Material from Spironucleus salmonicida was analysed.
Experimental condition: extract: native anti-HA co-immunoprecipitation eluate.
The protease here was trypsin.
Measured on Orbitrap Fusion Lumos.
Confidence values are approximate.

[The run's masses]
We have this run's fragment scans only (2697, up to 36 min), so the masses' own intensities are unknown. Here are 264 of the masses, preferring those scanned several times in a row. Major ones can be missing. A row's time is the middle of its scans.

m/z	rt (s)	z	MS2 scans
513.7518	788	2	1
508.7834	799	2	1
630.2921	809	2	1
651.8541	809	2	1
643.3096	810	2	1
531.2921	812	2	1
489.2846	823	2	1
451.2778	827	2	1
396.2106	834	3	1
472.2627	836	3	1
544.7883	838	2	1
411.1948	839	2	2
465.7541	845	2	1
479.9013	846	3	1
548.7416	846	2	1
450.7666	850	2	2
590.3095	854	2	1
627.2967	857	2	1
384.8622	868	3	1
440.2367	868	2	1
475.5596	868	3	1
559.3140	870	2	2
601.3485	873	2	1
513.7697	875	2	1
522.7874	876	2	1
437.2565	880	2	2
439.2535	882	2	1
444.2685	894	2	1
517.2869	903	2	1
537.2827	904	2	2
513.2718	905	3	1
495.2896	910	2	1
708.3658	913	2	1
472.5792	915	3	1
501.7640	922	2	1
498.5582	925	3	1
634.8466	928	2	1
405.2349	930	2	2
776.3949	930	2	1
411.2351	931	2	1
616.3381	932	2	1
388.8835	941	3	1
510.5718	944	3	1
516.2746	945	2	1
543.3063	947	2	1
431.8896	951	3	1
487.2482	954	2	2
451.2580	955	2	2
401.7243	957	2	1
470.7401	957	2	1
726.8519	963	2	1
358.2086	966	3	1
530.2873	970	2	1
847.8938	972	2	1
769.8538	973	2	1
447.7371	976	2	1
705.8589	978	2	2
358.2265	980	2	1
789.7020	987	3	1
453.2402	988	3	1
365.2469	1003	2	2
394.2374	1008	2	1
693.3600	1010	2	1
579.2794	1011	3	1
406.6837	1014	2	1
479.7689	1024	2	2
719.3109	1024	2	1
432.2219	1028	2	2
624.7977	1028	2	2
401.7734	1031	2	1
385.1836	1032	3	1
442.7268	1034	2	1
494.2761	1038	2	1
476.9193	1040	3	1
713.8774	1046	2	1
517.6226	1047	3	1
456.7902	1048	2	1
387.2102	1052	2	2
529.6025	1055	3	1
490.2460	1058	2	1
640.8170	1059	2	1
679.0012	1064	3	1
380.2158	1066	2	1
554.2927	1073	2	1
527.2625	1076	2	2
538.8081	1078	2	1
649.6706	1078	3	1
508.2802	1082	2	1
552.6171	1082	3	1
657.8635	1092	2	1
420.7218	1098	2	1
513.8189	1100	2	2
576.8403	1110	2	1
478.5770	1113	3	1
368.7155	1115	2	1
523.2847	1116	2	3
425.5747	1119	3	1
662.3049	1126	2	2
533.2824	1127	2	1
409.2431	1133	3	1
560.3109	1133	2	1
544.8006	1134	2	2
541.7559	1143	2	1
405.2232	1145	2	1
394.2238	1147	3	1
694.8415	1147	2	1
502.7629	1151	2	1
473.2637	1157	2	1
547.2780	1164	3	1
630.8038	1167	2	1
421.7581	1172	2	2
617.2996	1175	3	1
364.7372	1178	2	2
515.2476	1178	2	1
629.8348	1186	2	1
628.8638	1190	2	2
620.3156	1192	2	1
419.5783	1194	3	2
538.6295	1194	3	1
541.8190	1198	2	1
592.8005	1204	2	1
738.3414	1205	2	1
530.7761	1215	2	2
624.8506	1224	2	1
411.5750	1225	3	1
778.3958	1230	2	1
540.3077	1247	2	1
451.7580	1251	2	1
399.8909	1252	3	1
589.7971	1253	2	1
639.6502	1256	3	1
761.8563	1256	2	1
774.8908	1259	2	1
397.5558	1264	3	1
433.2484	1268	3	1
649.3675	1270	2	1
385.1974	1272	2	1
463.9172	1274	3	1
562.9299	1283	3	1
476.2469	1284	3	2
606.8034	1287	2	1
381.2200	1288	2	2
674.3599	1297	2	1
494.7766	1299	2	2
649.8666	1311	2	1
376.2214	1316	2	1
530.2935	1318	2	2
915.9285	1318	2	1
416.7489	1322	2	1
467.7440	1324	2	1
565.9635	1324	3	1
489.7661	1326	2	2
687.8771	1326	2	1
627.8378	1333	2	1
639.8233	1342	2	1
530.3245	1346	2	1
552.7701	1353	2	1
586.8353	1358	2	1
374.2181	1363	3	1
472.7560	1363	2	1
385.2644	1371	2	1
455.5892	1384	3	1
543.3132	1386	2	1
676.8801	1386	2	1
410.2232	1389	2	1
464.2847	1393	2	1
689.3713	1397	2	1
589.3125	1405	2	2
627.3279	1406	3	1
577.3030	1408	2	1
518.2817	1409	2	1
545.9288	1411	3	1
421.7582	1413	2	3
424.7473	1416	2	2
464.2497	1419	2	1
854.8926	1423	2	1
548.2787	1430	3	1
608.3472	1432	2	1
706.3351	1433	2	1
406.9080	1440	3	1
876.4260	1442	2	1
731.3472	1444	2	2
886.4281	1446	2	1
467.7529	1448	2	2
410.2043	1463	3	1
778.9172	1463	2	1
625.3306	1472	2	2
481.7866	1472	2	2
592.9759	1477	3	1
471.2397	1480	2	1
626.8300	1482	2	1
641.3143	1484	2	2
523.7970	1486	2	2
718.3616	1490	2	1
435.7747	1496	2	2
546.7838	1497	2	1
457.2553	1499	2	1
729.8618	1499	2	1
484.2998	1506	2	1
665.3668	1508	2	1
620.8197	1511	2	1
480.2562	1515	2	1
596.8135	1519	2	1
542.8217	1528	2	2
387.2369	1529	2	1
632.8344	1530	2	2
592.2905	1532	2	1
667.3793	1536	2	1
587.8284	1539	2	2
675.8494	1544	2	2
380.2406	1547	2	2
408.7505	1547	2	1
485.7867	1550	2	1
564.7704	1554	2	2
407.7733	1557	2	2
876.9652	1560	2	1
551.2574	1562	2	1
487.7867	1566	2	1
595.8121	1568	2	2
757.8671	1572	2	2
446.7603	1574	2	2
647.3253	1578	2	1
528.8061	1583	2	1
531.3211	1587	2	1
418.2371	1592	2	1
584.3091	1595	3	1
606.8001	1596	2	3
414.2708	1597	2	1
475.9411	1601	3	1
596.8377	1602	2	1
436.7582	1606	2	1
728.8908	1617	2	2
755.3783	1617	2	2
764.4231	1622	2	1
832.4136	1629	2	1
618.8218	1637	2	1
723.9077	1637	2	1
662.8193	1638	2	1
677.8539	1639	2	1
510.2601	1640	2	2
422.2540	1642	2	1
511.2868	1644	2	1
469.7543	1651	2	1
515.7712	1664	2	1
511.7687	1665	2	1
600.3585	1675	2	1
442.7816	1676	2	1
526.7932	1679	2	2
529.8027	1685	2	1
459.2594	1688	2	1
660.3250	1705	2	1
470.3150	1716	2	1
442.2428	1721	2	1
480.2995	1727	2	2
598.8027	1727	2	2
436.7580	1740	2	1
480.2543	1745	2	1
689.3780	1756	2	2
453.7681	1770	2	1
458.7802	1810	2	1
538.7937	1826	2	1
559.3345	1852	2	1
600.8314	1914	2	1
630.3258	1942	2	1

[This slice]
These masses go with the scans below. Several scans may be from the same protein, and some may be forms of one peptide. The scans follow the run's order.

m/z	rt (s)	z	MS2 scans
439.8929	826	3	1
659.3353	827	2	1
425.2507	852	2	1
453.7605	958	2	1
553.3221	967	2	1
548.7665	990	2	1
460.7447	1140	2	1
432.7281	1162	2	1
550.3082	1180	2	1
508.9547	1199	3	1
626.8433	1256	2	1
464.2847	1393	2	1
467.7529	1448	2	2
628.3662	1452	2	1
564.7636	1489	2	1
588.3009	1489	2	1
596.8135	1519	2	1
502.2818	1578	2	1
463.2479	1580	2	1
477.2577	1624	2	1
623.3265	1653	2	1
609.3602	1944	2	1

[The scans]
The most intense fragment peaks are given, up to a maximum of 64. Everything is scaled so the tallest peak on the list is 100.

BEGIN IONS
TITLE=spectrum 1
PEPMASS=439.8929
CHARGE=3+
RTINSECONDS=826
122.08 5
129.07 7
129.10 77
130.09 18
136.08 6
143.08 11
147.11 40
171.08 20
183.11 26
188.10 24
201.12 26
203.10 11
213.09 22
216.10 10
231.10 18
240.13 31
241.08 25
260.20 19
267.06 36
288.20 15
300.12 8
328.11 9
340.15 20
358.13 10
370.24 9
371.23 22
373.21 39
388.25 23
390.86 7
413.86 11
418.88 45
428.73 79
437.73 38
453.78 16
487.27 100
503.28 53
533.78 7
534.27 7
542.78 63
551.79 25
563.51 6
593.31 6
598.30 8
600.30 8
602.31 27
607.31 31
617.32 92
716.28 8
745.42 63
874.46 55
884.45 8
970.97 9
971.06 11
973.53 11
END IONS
Proposed sequence: NTEVEKNDQLK [high]
Identified fragments:
y(1)-H2O	129.10
y(1)-NH3	130.09
y(1)	147.11
a(2)	188.10
int TE-CO	203.10
int TE-H2O	213.09
b(2)	216.10
int TE	231.10
y(2)	260.20
b(3)-NH3	328.11
int NDQ	358.13
y(3)-H2O	370.24
y(3)-NH3	371.23
y(6)^2+	373.21
y(3)	388.25
y(7)-H2O^2+	428.73
y(7)^2+	437.73
y(8)^2+	487.27
y(4)	503.28
y(9)-H2O^2+	542.78
y(9)^2+	551.79
y(10)-H2O^2+	593.31
y(5)-NH3	600.30
y(10)^2+	602.31
y(5)	617.32
y(6)	745.42
y(7)	874.46
y(8)	973.53

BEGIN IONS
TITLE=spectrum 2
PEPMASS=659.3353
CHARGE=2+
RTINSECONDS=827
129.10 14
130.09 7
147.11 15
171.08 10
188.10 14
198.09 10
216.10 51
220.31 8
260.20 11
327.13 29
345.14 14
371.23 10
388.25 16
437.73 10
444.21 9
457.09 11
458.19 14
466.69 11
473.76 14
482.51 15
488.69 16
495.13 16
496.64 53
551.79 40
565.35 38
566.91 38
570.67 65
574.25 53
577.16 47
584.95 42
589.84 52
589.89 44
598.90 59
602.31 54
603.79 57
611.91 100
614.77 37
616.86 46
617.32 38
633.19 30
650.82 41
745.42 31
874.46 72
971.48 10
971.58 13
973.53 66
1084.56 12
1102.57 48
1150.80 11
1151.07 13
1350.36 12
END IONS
Same neutral mass as scan 1, at another charge and at about the same time. Shared peaks include that scan's y(3), y(5), y(6), y(7), y(7)^2+, y(8), y(9)^2+ and y(10)^2+.
Proposed sequence: NTEVEKNDQLK [high]
Identified fragments:
y(1)-H2O	129.10
y(1)-NH3	130.09
y(1)	147.11
a(2)	188.10
b(2)-H2O	198.09
b(2)	216.10
y(2)	260.20
b(3)-H2O	327.13
b(3)	345.14
y(3)-NH3	371.23
y(3)	388.25
y(7)^2+	437.73
b(4)	444.21
y(9)^2+	551.79
y(10)^2+	602.31
y(5)	617.32
precursor-NH3^2+	650.82
y(6)	745.42
y(7)	874.46
y(8)	973.53
y(9)-H2O	1084.56
y(9)	1102.57

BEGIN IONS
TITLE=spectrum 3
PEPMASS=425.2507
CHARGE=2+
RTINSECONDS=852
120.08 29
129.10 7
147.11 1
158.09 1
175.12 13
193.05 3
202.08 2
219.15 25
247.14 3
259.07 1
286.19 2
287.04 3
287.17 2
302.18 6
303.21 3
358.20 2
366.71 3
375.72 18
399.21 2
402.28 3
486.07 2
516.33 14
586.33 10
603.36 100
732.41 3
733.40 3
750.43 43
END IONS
Proposed sequence: VFSNVKR [high]
Identified fragments:
imm F	120.08
y(1)-NH3	158.09
y(1)	175.12
int SN	202.08
a(2)	219.15
b(2)	247.14
y(2)-NH3	286.19
y(5)^2+	302.18
y(2)	303.21
y(6)-H2O^2+	366.71
y(6)^2+	375.72
y(3)	402.28
y(4)	516.33
y(5)-NH3	586.33
y(5)	603.36
y(6)-H2O	732.41
y(6)-NH3	733.40
y(6)	750.43

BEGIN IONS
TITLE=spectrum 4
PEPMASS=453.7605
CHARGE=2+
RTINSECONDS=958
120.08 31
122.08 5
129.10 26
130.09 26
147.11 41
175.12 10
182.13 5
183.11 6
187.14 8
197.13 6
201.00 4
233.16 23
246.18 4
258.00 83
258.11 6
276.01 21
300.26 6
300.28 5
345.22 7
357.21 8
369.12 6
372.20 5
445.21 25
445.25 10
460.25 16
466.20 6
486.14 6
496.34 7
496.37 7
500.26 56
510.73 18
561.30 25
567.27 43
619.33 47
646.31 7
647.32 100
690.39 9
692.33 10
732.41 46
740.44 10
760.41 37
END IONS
Proposed sequence: NRTQFIK [medium]
Identified fragments:
imm F	120.08
y(1)-H2O	129.10
y(1)-NH3	130.09
y(1)	147.11
b(3)	372.20
precursor-NH3^2+	445.25
b(4)	500.26
a(5)	619.33
b(5)	647.32
a(6)	732.41
b(6)	760.41

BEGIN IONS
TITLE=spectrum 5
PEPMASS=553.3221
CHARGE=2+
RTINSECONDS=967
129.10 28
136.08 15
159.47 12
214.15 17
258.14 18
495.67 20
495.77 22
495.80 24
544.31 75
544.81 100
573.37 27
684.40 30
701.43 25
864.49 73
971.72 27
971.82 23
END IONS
Proposed sequence: QLYQGIKQK [fairly high]
Identified fragments:
y(1)-H2O	129.10
imm Y	136.08
a(2)	214.15
y(2)-NH3	258.14
precursor-H2O^2+	544.31
precursor-NH3^2+	544.81
y(5)	573.37
y(6)-NH3	684.40
y(6)	701.43
y(7)	864.49

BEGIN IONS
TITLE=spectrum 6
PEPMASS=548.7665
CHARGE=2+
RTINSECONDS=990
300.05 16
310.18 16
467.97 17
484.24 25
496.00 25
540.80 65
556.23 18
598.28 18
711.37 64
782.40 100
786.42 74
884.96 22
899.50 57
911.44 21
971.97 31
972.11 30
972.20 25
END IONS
Proposed sequence: GGAEALNSSYK [high]
Identified fragments:
y(2)	310.18
y(4)	484.24
y(5)	598.28
y(6)	711.37
y(7)	782.40
y(8)	911.44

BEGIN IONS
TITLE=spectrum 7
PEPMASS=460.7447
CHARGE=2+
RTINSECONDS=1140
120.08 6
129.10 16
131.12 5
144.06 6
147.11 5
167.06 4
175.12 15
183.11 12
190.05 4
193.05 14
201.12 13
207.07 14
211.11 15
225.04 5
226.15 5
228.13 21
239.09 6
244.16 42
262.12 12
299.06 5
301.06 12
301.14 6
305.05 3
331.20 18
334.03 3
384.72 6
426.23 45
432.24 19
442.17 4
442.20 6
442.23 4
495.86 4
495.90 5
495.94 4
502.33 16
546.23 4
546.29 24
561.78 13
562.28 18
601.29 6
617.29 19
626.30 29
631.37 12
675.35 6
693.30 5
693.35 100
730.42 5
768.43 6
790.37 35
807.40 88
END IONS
Proposed sequence: INFNTSPK [high]
Identified fragments:
imm F	120.08
y(1)-H2O	129.10
y(1)	147.11
b(2)-NH3	211.11
y(2)-H2O	226.15
b(2)	228.13
y(2)	244.16
int NF	262.12
y(3)	331.20
y(4)	432.24
y(5)	546.29
y(6)-H2O	675.35
y(6)	693.35
y(7)-NH3	790.37
y(7)	807.40

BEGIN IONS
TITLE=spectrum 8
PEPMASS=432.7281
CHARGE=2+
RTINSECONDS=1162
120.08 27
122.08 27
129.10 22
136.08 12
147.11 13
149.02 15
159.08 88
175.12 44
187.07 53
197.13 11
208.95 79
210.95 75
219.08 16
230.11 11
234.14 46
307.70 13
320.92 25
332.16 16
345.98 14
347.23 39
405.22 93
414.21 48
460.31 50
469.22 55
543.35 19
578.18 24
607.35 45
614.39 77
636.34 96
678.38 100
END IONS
Proposed sequence: DAAM[Oxidation]ILSK [high]
Identified fragments:
y(1)-H2O	129.10
y(1)	147.11
a(2)	159.08
b(2)	187.07
a(3)	230.11
y(2)	234.14
int AM[Oxidation]I	332.16
y(3)	347.23
y(4)	460.31
y(5)-CH4SO	543.35
y(5)	607.35
y(6)-CH4SO	614.39
y(6)	678.38

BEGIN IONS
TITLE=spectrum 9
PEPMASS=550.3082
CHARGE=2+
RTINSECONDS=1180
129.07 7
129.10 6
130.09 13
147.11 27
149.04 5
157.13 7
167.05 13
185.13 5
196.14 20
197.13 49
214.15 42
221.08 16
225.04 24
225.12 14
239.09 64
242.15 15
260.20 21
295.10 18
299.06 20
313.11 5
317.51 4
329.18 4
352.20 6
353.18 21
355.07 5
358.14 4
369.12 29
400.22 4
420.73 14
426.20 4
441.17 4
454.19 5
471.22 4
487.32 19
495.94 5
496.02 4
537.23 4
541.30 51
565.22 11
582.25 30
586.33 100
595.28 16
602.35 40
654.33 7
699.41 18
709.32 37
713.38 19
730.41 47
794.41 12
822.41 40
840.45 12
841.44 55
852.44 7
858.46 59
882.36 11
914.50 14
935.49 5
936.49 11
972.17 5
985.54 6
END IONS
Proposed sequence: QIQQDNLIK [high]
Identified fragments:
y(1)-H2O	129.10
y(1)-NH3	130.09
y(1)	147.11
a(2)	214.15
b(2)-NH3	225.12
b(2)	242.15
y(2)	260.20
b(3)-H2O	352.20
b(3)-NH3	353.18
int QDN	358.14
y(7)-H2O^2+	420.73
int QDNL	471.22
y(4)	487.32
precursor-H2O^2+	541.30
b(5)-H2O	595.28
y(5)	602.35
b(6)-H2O	709.32
y(6)-NH3	713.38
y(6)	730.41
b(7)-H2O	822.41
y(7)-H2O	840.45
y(7)-NH3	841.44
y(7)	858.46
b(8)-H2O	935.49

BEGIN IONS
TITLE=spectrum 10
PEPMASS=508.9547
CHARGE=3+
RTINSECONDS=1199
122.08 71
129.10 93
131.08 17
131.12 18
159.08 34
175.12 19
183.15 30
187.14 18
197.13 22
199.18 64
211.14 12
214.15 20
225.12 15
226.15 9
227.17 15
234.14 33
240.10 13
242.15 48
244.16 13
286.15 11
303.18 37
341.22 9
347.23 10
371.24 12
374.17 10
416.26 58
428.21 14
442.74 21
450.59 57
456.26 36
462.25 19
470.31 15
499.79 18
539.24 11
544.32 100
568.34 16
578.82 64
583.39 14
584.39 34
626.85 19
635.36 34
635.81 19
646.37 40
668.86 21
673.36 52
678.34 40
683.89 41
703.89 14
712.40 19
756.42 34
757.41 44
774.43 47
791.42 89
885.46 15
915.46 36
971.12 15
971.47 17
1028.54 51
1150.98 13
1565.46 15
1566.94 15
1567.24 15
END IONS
Proposed sequence: TGPIKLNQEQLQR [high]
Identified fragments:
a(2)	131.08
b(2)	159.08
y(1)	175.12
y(2)-NH3	286.15
y(2)	303.18
y(3)	416.26
y(11)^3+	456.26
y(4)	544.32
y(9)^2+	578.82
y(10)-NH3^2+	626.85
y(10)^2+	635.36
y(5)	673.36
y(11)^2+	683.89
y(12)-NH3^2+	703.89
y(12)^2+	712.40
y(7)	915.46
y(8)	1028.54

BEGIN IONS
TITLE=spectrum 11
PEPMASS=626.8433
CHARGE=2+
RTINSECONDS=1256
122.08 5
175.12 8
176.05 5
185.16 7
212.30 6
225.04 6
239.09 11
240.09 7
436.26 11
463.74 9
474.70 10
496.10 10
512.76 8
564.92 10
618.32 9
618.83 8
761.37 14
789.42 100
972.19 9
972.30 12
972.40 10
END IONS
Proposed sequence: IVNHPQIFER [medium]
Identified fragments:
y(1)	175.12
a(2)	185.16
y(7)^2+	463.74
precursor-NH3^2+	618.32
y(6)	789.42

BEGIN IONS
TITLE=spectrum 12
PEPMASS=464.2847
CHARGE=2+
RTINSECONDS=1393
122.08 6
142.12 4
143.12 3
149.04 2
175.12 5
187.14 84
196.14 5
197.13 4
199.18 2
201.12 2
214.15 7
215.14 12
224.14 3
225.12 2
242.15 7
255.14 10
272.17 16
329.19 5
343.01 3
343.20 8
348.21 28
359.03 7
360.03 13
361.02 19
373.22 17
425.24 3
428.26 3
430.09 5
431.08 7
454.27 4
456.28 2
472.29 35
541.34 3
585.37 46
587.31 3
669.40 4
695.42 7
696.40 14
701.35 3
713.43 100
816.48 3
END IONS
Proposed sequence: TIQLVTPR [high]
Identified fragments:
y(1)	175.12
a(2)	187.14
b(2)-H2O	197.13
int VT	201.12
int IQ-CO	214.15
b(2)	215.14
int IQ	242.15
y(2)-NH3	255.14
y(2)	272.17
b(3)	343.20
y(6)-H2O^2+	348.21
y(3)	373.22
y(4)-H2O	454.27
b(4)	456.28
y(4)	472.29
y(5)	585.37
y(6)-H2O	695.42
y(6)-NH3	696.40
y(6)	713.43

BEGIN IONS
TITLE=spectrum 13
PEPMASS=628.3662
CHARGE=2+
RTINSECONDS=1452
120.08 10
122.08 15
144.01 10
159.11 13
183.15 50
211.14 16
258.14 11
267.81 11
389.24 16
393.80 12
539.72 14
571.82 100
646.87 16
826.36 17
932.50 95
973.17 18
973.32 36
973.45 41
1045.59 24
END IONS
Proposed sequence: IPISNTQILEK [fairly high]
Identified fragments:
a(2)	183.15
b(2)	211.14
y(2)-H2O	258.14
y(3)	389.24
y(10)^2+	571.82
y(8)	932.50
y(9)	1045.59

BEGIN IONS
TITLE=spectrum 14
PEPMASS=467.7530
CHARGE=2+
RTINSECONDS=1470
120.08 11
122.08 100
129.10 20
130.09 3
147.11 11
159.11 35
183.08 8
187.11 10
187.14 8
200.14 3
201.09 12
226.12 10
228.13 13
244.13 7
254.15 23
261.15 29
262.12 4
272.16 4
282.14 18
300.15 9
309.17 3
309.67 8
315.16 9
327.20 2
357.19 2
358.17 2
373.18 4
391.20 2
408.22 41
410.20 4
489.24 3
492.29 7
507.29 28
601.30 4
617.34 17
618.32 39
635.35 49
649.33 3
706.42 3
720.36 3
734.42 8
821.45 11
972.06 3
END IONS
Proposed sequence: [Acetyl]-ASVQVFNK [high]
Identified fragments:
imm F	120.08
y(1)-H2O	129.10
y(1)-NH3	130.09
y(1)	147.11
int SV-CO	159.11
b(2)-H2O	183.08
int SV	187.11
int VQ-CO	200.14
b(2)	201.09
int VQ	228.13
y(2)-NH3	244.13
y(4)^2+	254.15
y(2)	261.15
int FN	262.12
a(3)	272.16
b(3)-H2O	282.14
b(3)	300.15
int SVQ	315.16
int VQV	327.20
y(3)-NH3	391.20
y(3)	408.22
b(4)-H2O	410.20
int QVFN	489.24
y(4)	507.29
y(5)-NH3	618.32
y(5)	635.35
y(6)	734.42
y(7)	821.45

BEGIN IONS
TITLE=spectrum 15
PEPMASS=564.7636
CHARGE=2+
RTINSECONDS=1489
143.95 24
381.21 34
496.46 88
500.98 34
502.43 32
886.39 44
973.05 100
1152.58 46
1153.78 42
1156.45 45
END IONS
Proposed sequence: EIDQFDFSK [medium]
Identified fragments:
y(3)	381.21
y(7)	886.39

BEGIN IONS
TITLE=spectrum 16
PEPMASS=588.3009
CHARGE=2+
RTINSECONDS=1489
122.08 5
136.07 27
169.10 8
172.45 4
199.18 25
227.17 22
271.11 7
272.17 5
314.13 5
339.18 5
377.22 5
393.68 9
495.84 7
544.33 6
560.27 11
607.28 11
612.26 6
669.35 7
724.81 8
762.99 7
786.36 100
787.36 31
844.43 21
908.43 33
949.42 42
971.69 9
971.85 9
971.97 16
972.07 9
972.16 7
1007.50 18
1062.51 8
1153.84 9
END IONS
Proposed sequence: LLYPESYYK [high]
Identified fragments:
imm Y	136.07
a(2)	199.18
b(2)	227.17
int PES	314.13
y(6)^2+	393.68
y(4)	560.27
y(6)	786.36
y(7)	949.42
y(8)	1062.51

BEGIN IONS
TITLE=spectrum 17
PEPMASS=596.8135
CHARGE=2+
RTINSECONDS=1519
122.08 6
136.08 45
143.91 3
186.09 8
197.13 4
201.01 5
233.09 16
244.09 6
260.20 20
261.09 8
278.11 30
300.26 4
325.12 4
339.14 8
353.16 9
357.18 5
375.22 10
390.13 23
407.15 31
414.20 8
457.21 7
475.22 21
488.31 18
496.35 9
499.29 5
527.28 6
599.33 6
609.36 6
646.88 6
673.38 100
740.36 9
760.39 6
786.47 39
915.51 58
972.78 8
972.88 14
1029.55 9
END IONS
Proposed sequence: YNELGQIDLK [high]
Identified fragments:
imm Y	136.08
int GQ	186.09
int NE	244.09
y(2)	260.20
b(2)-NH3	261.09
b(2)	278.11
int NEL	357.18
y(3)	375.22
b(3)-NH3	390.13
b(3)	407.15
int NELG	414.20
y(4)	488.31
y(5)-NH3	599.33
y(6)	673.38
y(7)	786.47
y(8)	915.51
y(9)	1029.55

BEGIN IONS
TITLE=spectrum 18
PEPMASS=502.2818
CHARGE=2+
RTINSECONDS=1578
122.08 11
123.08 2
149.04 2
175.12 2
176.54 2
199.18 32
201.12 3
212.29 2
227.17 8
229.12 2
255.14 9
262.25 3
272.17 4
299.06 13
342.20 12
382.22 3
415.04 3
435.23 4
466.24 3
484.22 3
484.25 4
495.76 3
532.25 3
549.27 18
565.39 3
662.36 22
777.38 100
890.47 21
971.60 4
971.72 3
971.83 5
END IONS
Proposed sequence: LLDINYPR [high]
Identified fragments:
y(1)	175.12
a(2)	199.18
int LD-CO	201.12
b(2)	227.17
int LD	229.12
y(2)-NH3	255.14
y(2)	272.17
b(3)	342.20
y(3)	435.23
y(4)-NH3	532.25
y(4)	549.27
y(5)	662.36
y(6)	777.38
y(7)	890.47

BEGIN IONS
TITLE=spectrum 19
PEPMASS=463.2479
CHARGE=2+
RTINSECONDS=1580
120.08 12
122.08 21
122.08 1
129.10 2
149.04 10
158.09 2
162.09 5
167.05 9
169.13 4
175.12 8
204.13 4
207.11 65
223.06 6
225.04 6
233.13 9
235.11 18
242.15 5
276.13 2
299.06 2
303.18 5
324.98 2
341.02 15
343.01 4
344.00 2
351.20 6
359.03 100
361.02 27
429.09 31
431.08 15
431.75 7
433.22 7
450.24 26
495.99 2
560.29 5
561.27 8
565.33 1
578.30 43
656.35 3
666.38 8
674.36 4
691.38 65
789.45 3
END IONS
Proposed sequence: SFLQFQR [high]
Identified fragments:
imm F	120.08
y(1)-NH3	158.09
y(1)	175.12
a(2)	207.11
b(2)	235.11
int LQ	242.15
int QF	276.13
y(2)	303.18
y(3)-NH3	433.22
y(3)	450.24
y(4)-H2O	560.29
y(4)-NH3	561.27
y(4)	578.30
y(5)-NH3	674.36
y(5)	691.38

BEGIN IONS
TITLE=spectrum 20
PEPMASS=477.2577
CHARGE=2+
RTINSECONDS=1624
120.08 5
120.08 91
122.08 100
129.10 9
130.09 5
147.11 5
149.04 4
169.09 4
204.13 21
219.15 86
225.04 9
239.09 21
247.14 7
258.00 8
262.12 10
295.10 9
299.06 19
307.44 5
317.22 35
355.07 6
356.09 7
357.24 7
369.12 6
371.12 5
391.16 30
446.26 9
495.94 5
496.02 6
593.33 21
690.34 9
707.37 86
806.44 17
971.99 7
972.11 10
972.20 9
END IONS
Proposed sequence: FVNFELGK [high]
Identified fragments:
imm F	120.08
y(1)-H2O	129.10
y(1)-NH3	130.09
y(1)	147.11
y(2)	204.13
a(2)	219.15
b(2)	247.14
int NF	262.12
y(3)	317.22
int NFE	391.16
y(4)	446.26
y(5)	593.33
y(6)-NH3	690.34
y(6)	707.37
y(7)	806.44

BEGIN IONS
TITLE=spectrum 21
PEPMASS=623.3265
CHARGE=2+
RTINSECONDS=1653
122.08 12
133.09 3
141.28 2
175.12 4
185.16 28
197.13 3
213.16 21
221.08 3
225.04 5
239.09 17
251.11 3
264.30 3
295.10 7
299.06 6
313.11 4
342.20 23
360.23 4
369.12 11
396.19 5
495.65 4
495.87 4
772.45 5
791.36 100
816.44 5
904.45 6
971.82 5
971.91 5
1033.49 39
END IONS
Proposed sequence: LVEIPQFEDR [fairly high]
Identified fragments:
y(1)	175.12
a(2)	185.16
b(2)	213.16
b(3)	342.20
y(6)^2+	396.19
y(6)	791.36
y(7)	904.45
y(8)	1033.49

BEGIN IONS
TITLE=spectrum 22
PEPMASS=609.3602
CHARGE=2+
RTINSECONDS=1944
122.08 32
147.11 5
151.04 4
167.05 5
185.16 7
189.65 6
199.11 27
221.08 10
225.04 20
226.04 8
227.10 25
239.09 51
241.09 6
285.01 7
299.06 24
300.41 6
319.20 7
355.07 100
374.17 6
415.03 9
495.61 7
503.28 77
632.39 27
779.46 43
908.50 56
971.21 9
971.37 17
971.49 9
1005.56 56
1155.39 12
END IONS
Proposed sequence: LVPEFSLLTAK [high]
Identified fragments:
y(1)	147.11
a(2)	185.16
int PE-CO	199.11
int PE	227.10
y(3)	319.20
int PEF	374.17
y(9)^2+	503.28
y(6)	632.39
y(7)	779.46
y(8)	908.50
y(9)	1005.56

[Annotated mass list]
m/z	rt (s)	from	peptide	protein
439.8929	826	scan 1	NTEVEKNDQLK	Uncharacterized protein (V6LN78)
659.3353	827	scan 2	NTEVEKNDQLK	Uncharacterized protein (V6LN78)
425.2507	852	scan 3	VFSNVKR	Chromatin-remodeling ATPase INO80 (V6LPQ0)
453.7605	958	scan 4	NRTQFIK (uncertain)	Uncharacterized protein (V6LN78), if the peptide is right
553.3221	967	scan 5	QLYQGIKQK	Chromatin-remodeling ATPase INO80 (V6LPQ0)
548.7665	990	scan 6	GGAEALNSSYK	Helicase (V6LFU7)
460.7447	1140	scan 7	INFNTSPK	C2H2-type domain-containing protein (V6LQD4)
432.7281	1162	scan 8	DAAM[Oxidation]ILSK	Large ribosomal subunit protein uL4 (V6LLG6)
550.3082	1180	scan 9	QIQQDNLIK	Uncharacterized protein (V6LUX3)
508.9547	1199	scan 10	TGPIKLNQEQLQR	Chromatin-remodeling ATPase INO80 (V6LPQ0)
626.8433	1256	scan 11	IVNHPQIFER (uncertain)	Chromatin-remodeling ATPase INO80 (V6LPQ0), if the peptide is right
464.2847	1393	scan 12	TIQLVTPR	Uncharacterized protein (V6LN78)
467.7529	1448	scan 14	[Acetyl]-ASVQVFNK	Large ribosomal subunit protein uL4 (V6LLG6)
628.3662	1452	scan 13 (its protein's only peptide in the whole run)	IPISNTQILEK	Uncharacterized protein (V6LPG7) (rests on one peptide)
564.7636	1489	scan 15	EIDQFDFSK (uncertain)	Uncharacterized protein (V6LN78), if the peptide is right
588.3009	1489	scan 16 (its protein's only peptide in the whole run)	LLYPESYYK	Uncharacterized protein (A0A9P8LMQ5) (rests on one peptide)
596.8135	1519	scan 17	YNELGQIDLK	Uncharacterized protein (V6LN78)
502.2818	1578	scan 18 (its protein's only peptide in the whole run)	LLDINYPR	Uncharacterized protein (V6M7N8) (rests on one peptide)
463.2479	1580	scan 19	SFLQFQR	Helicase (V6LFU7)
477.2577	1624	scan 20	FVNFELGK	C2H2-type domain-containing protein (V6LQD4)
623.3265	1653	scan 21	LVEIPQFEDR	Uncharacterized protein (V6LUX3)
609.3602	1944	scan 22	LVPEFSLLTAK	Uncharacterized protein (V6LN78)

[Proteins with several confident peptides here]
- Scans 1, 2, 12, 17 and 22: 4 peptides of Uncharacterized protein (SS50377_14728, V6LN78). These scans cover residues 351-368, 475-485 and 853-863 of its 1101 residues. Scans 4 and 15 may belong here too.
- Scans 3, 5 and 10: 3 peptides of Chromatin-remodeling ATPase INO80 (SS50377_17742, V6LPQ0). These scans cover residues 571-577, 870-882 and 921-929 of its 1424 residues. Scan 11 may belong here too.
- Scans 6 and 19: 2 peptides of Helicase (SS50377_17057, V6LFU7). These scans cover residues 493-503 and 527-533 of its 1115 residues.
- Scans 7 and 20: 2 peptides of C2H2-type domain-containing protein (SS50377_13034, V6LQD4). These scans cover residues 345-352 and 869-876 of its 1119 residues.
- Scans 8 and 14: 2 peptides of Large ribosomal subunit protein uL4 (SS50377_18866, V6LLG6). These scans cover residues 2-9 and 153-160 of its 312 residues.
- Scans 9 and 21: 2 peptides of Uncharacterized protein (SS50377_15609, V6LUX3). These scans cover residues 87-96 and 422-430 of its 1011 residues.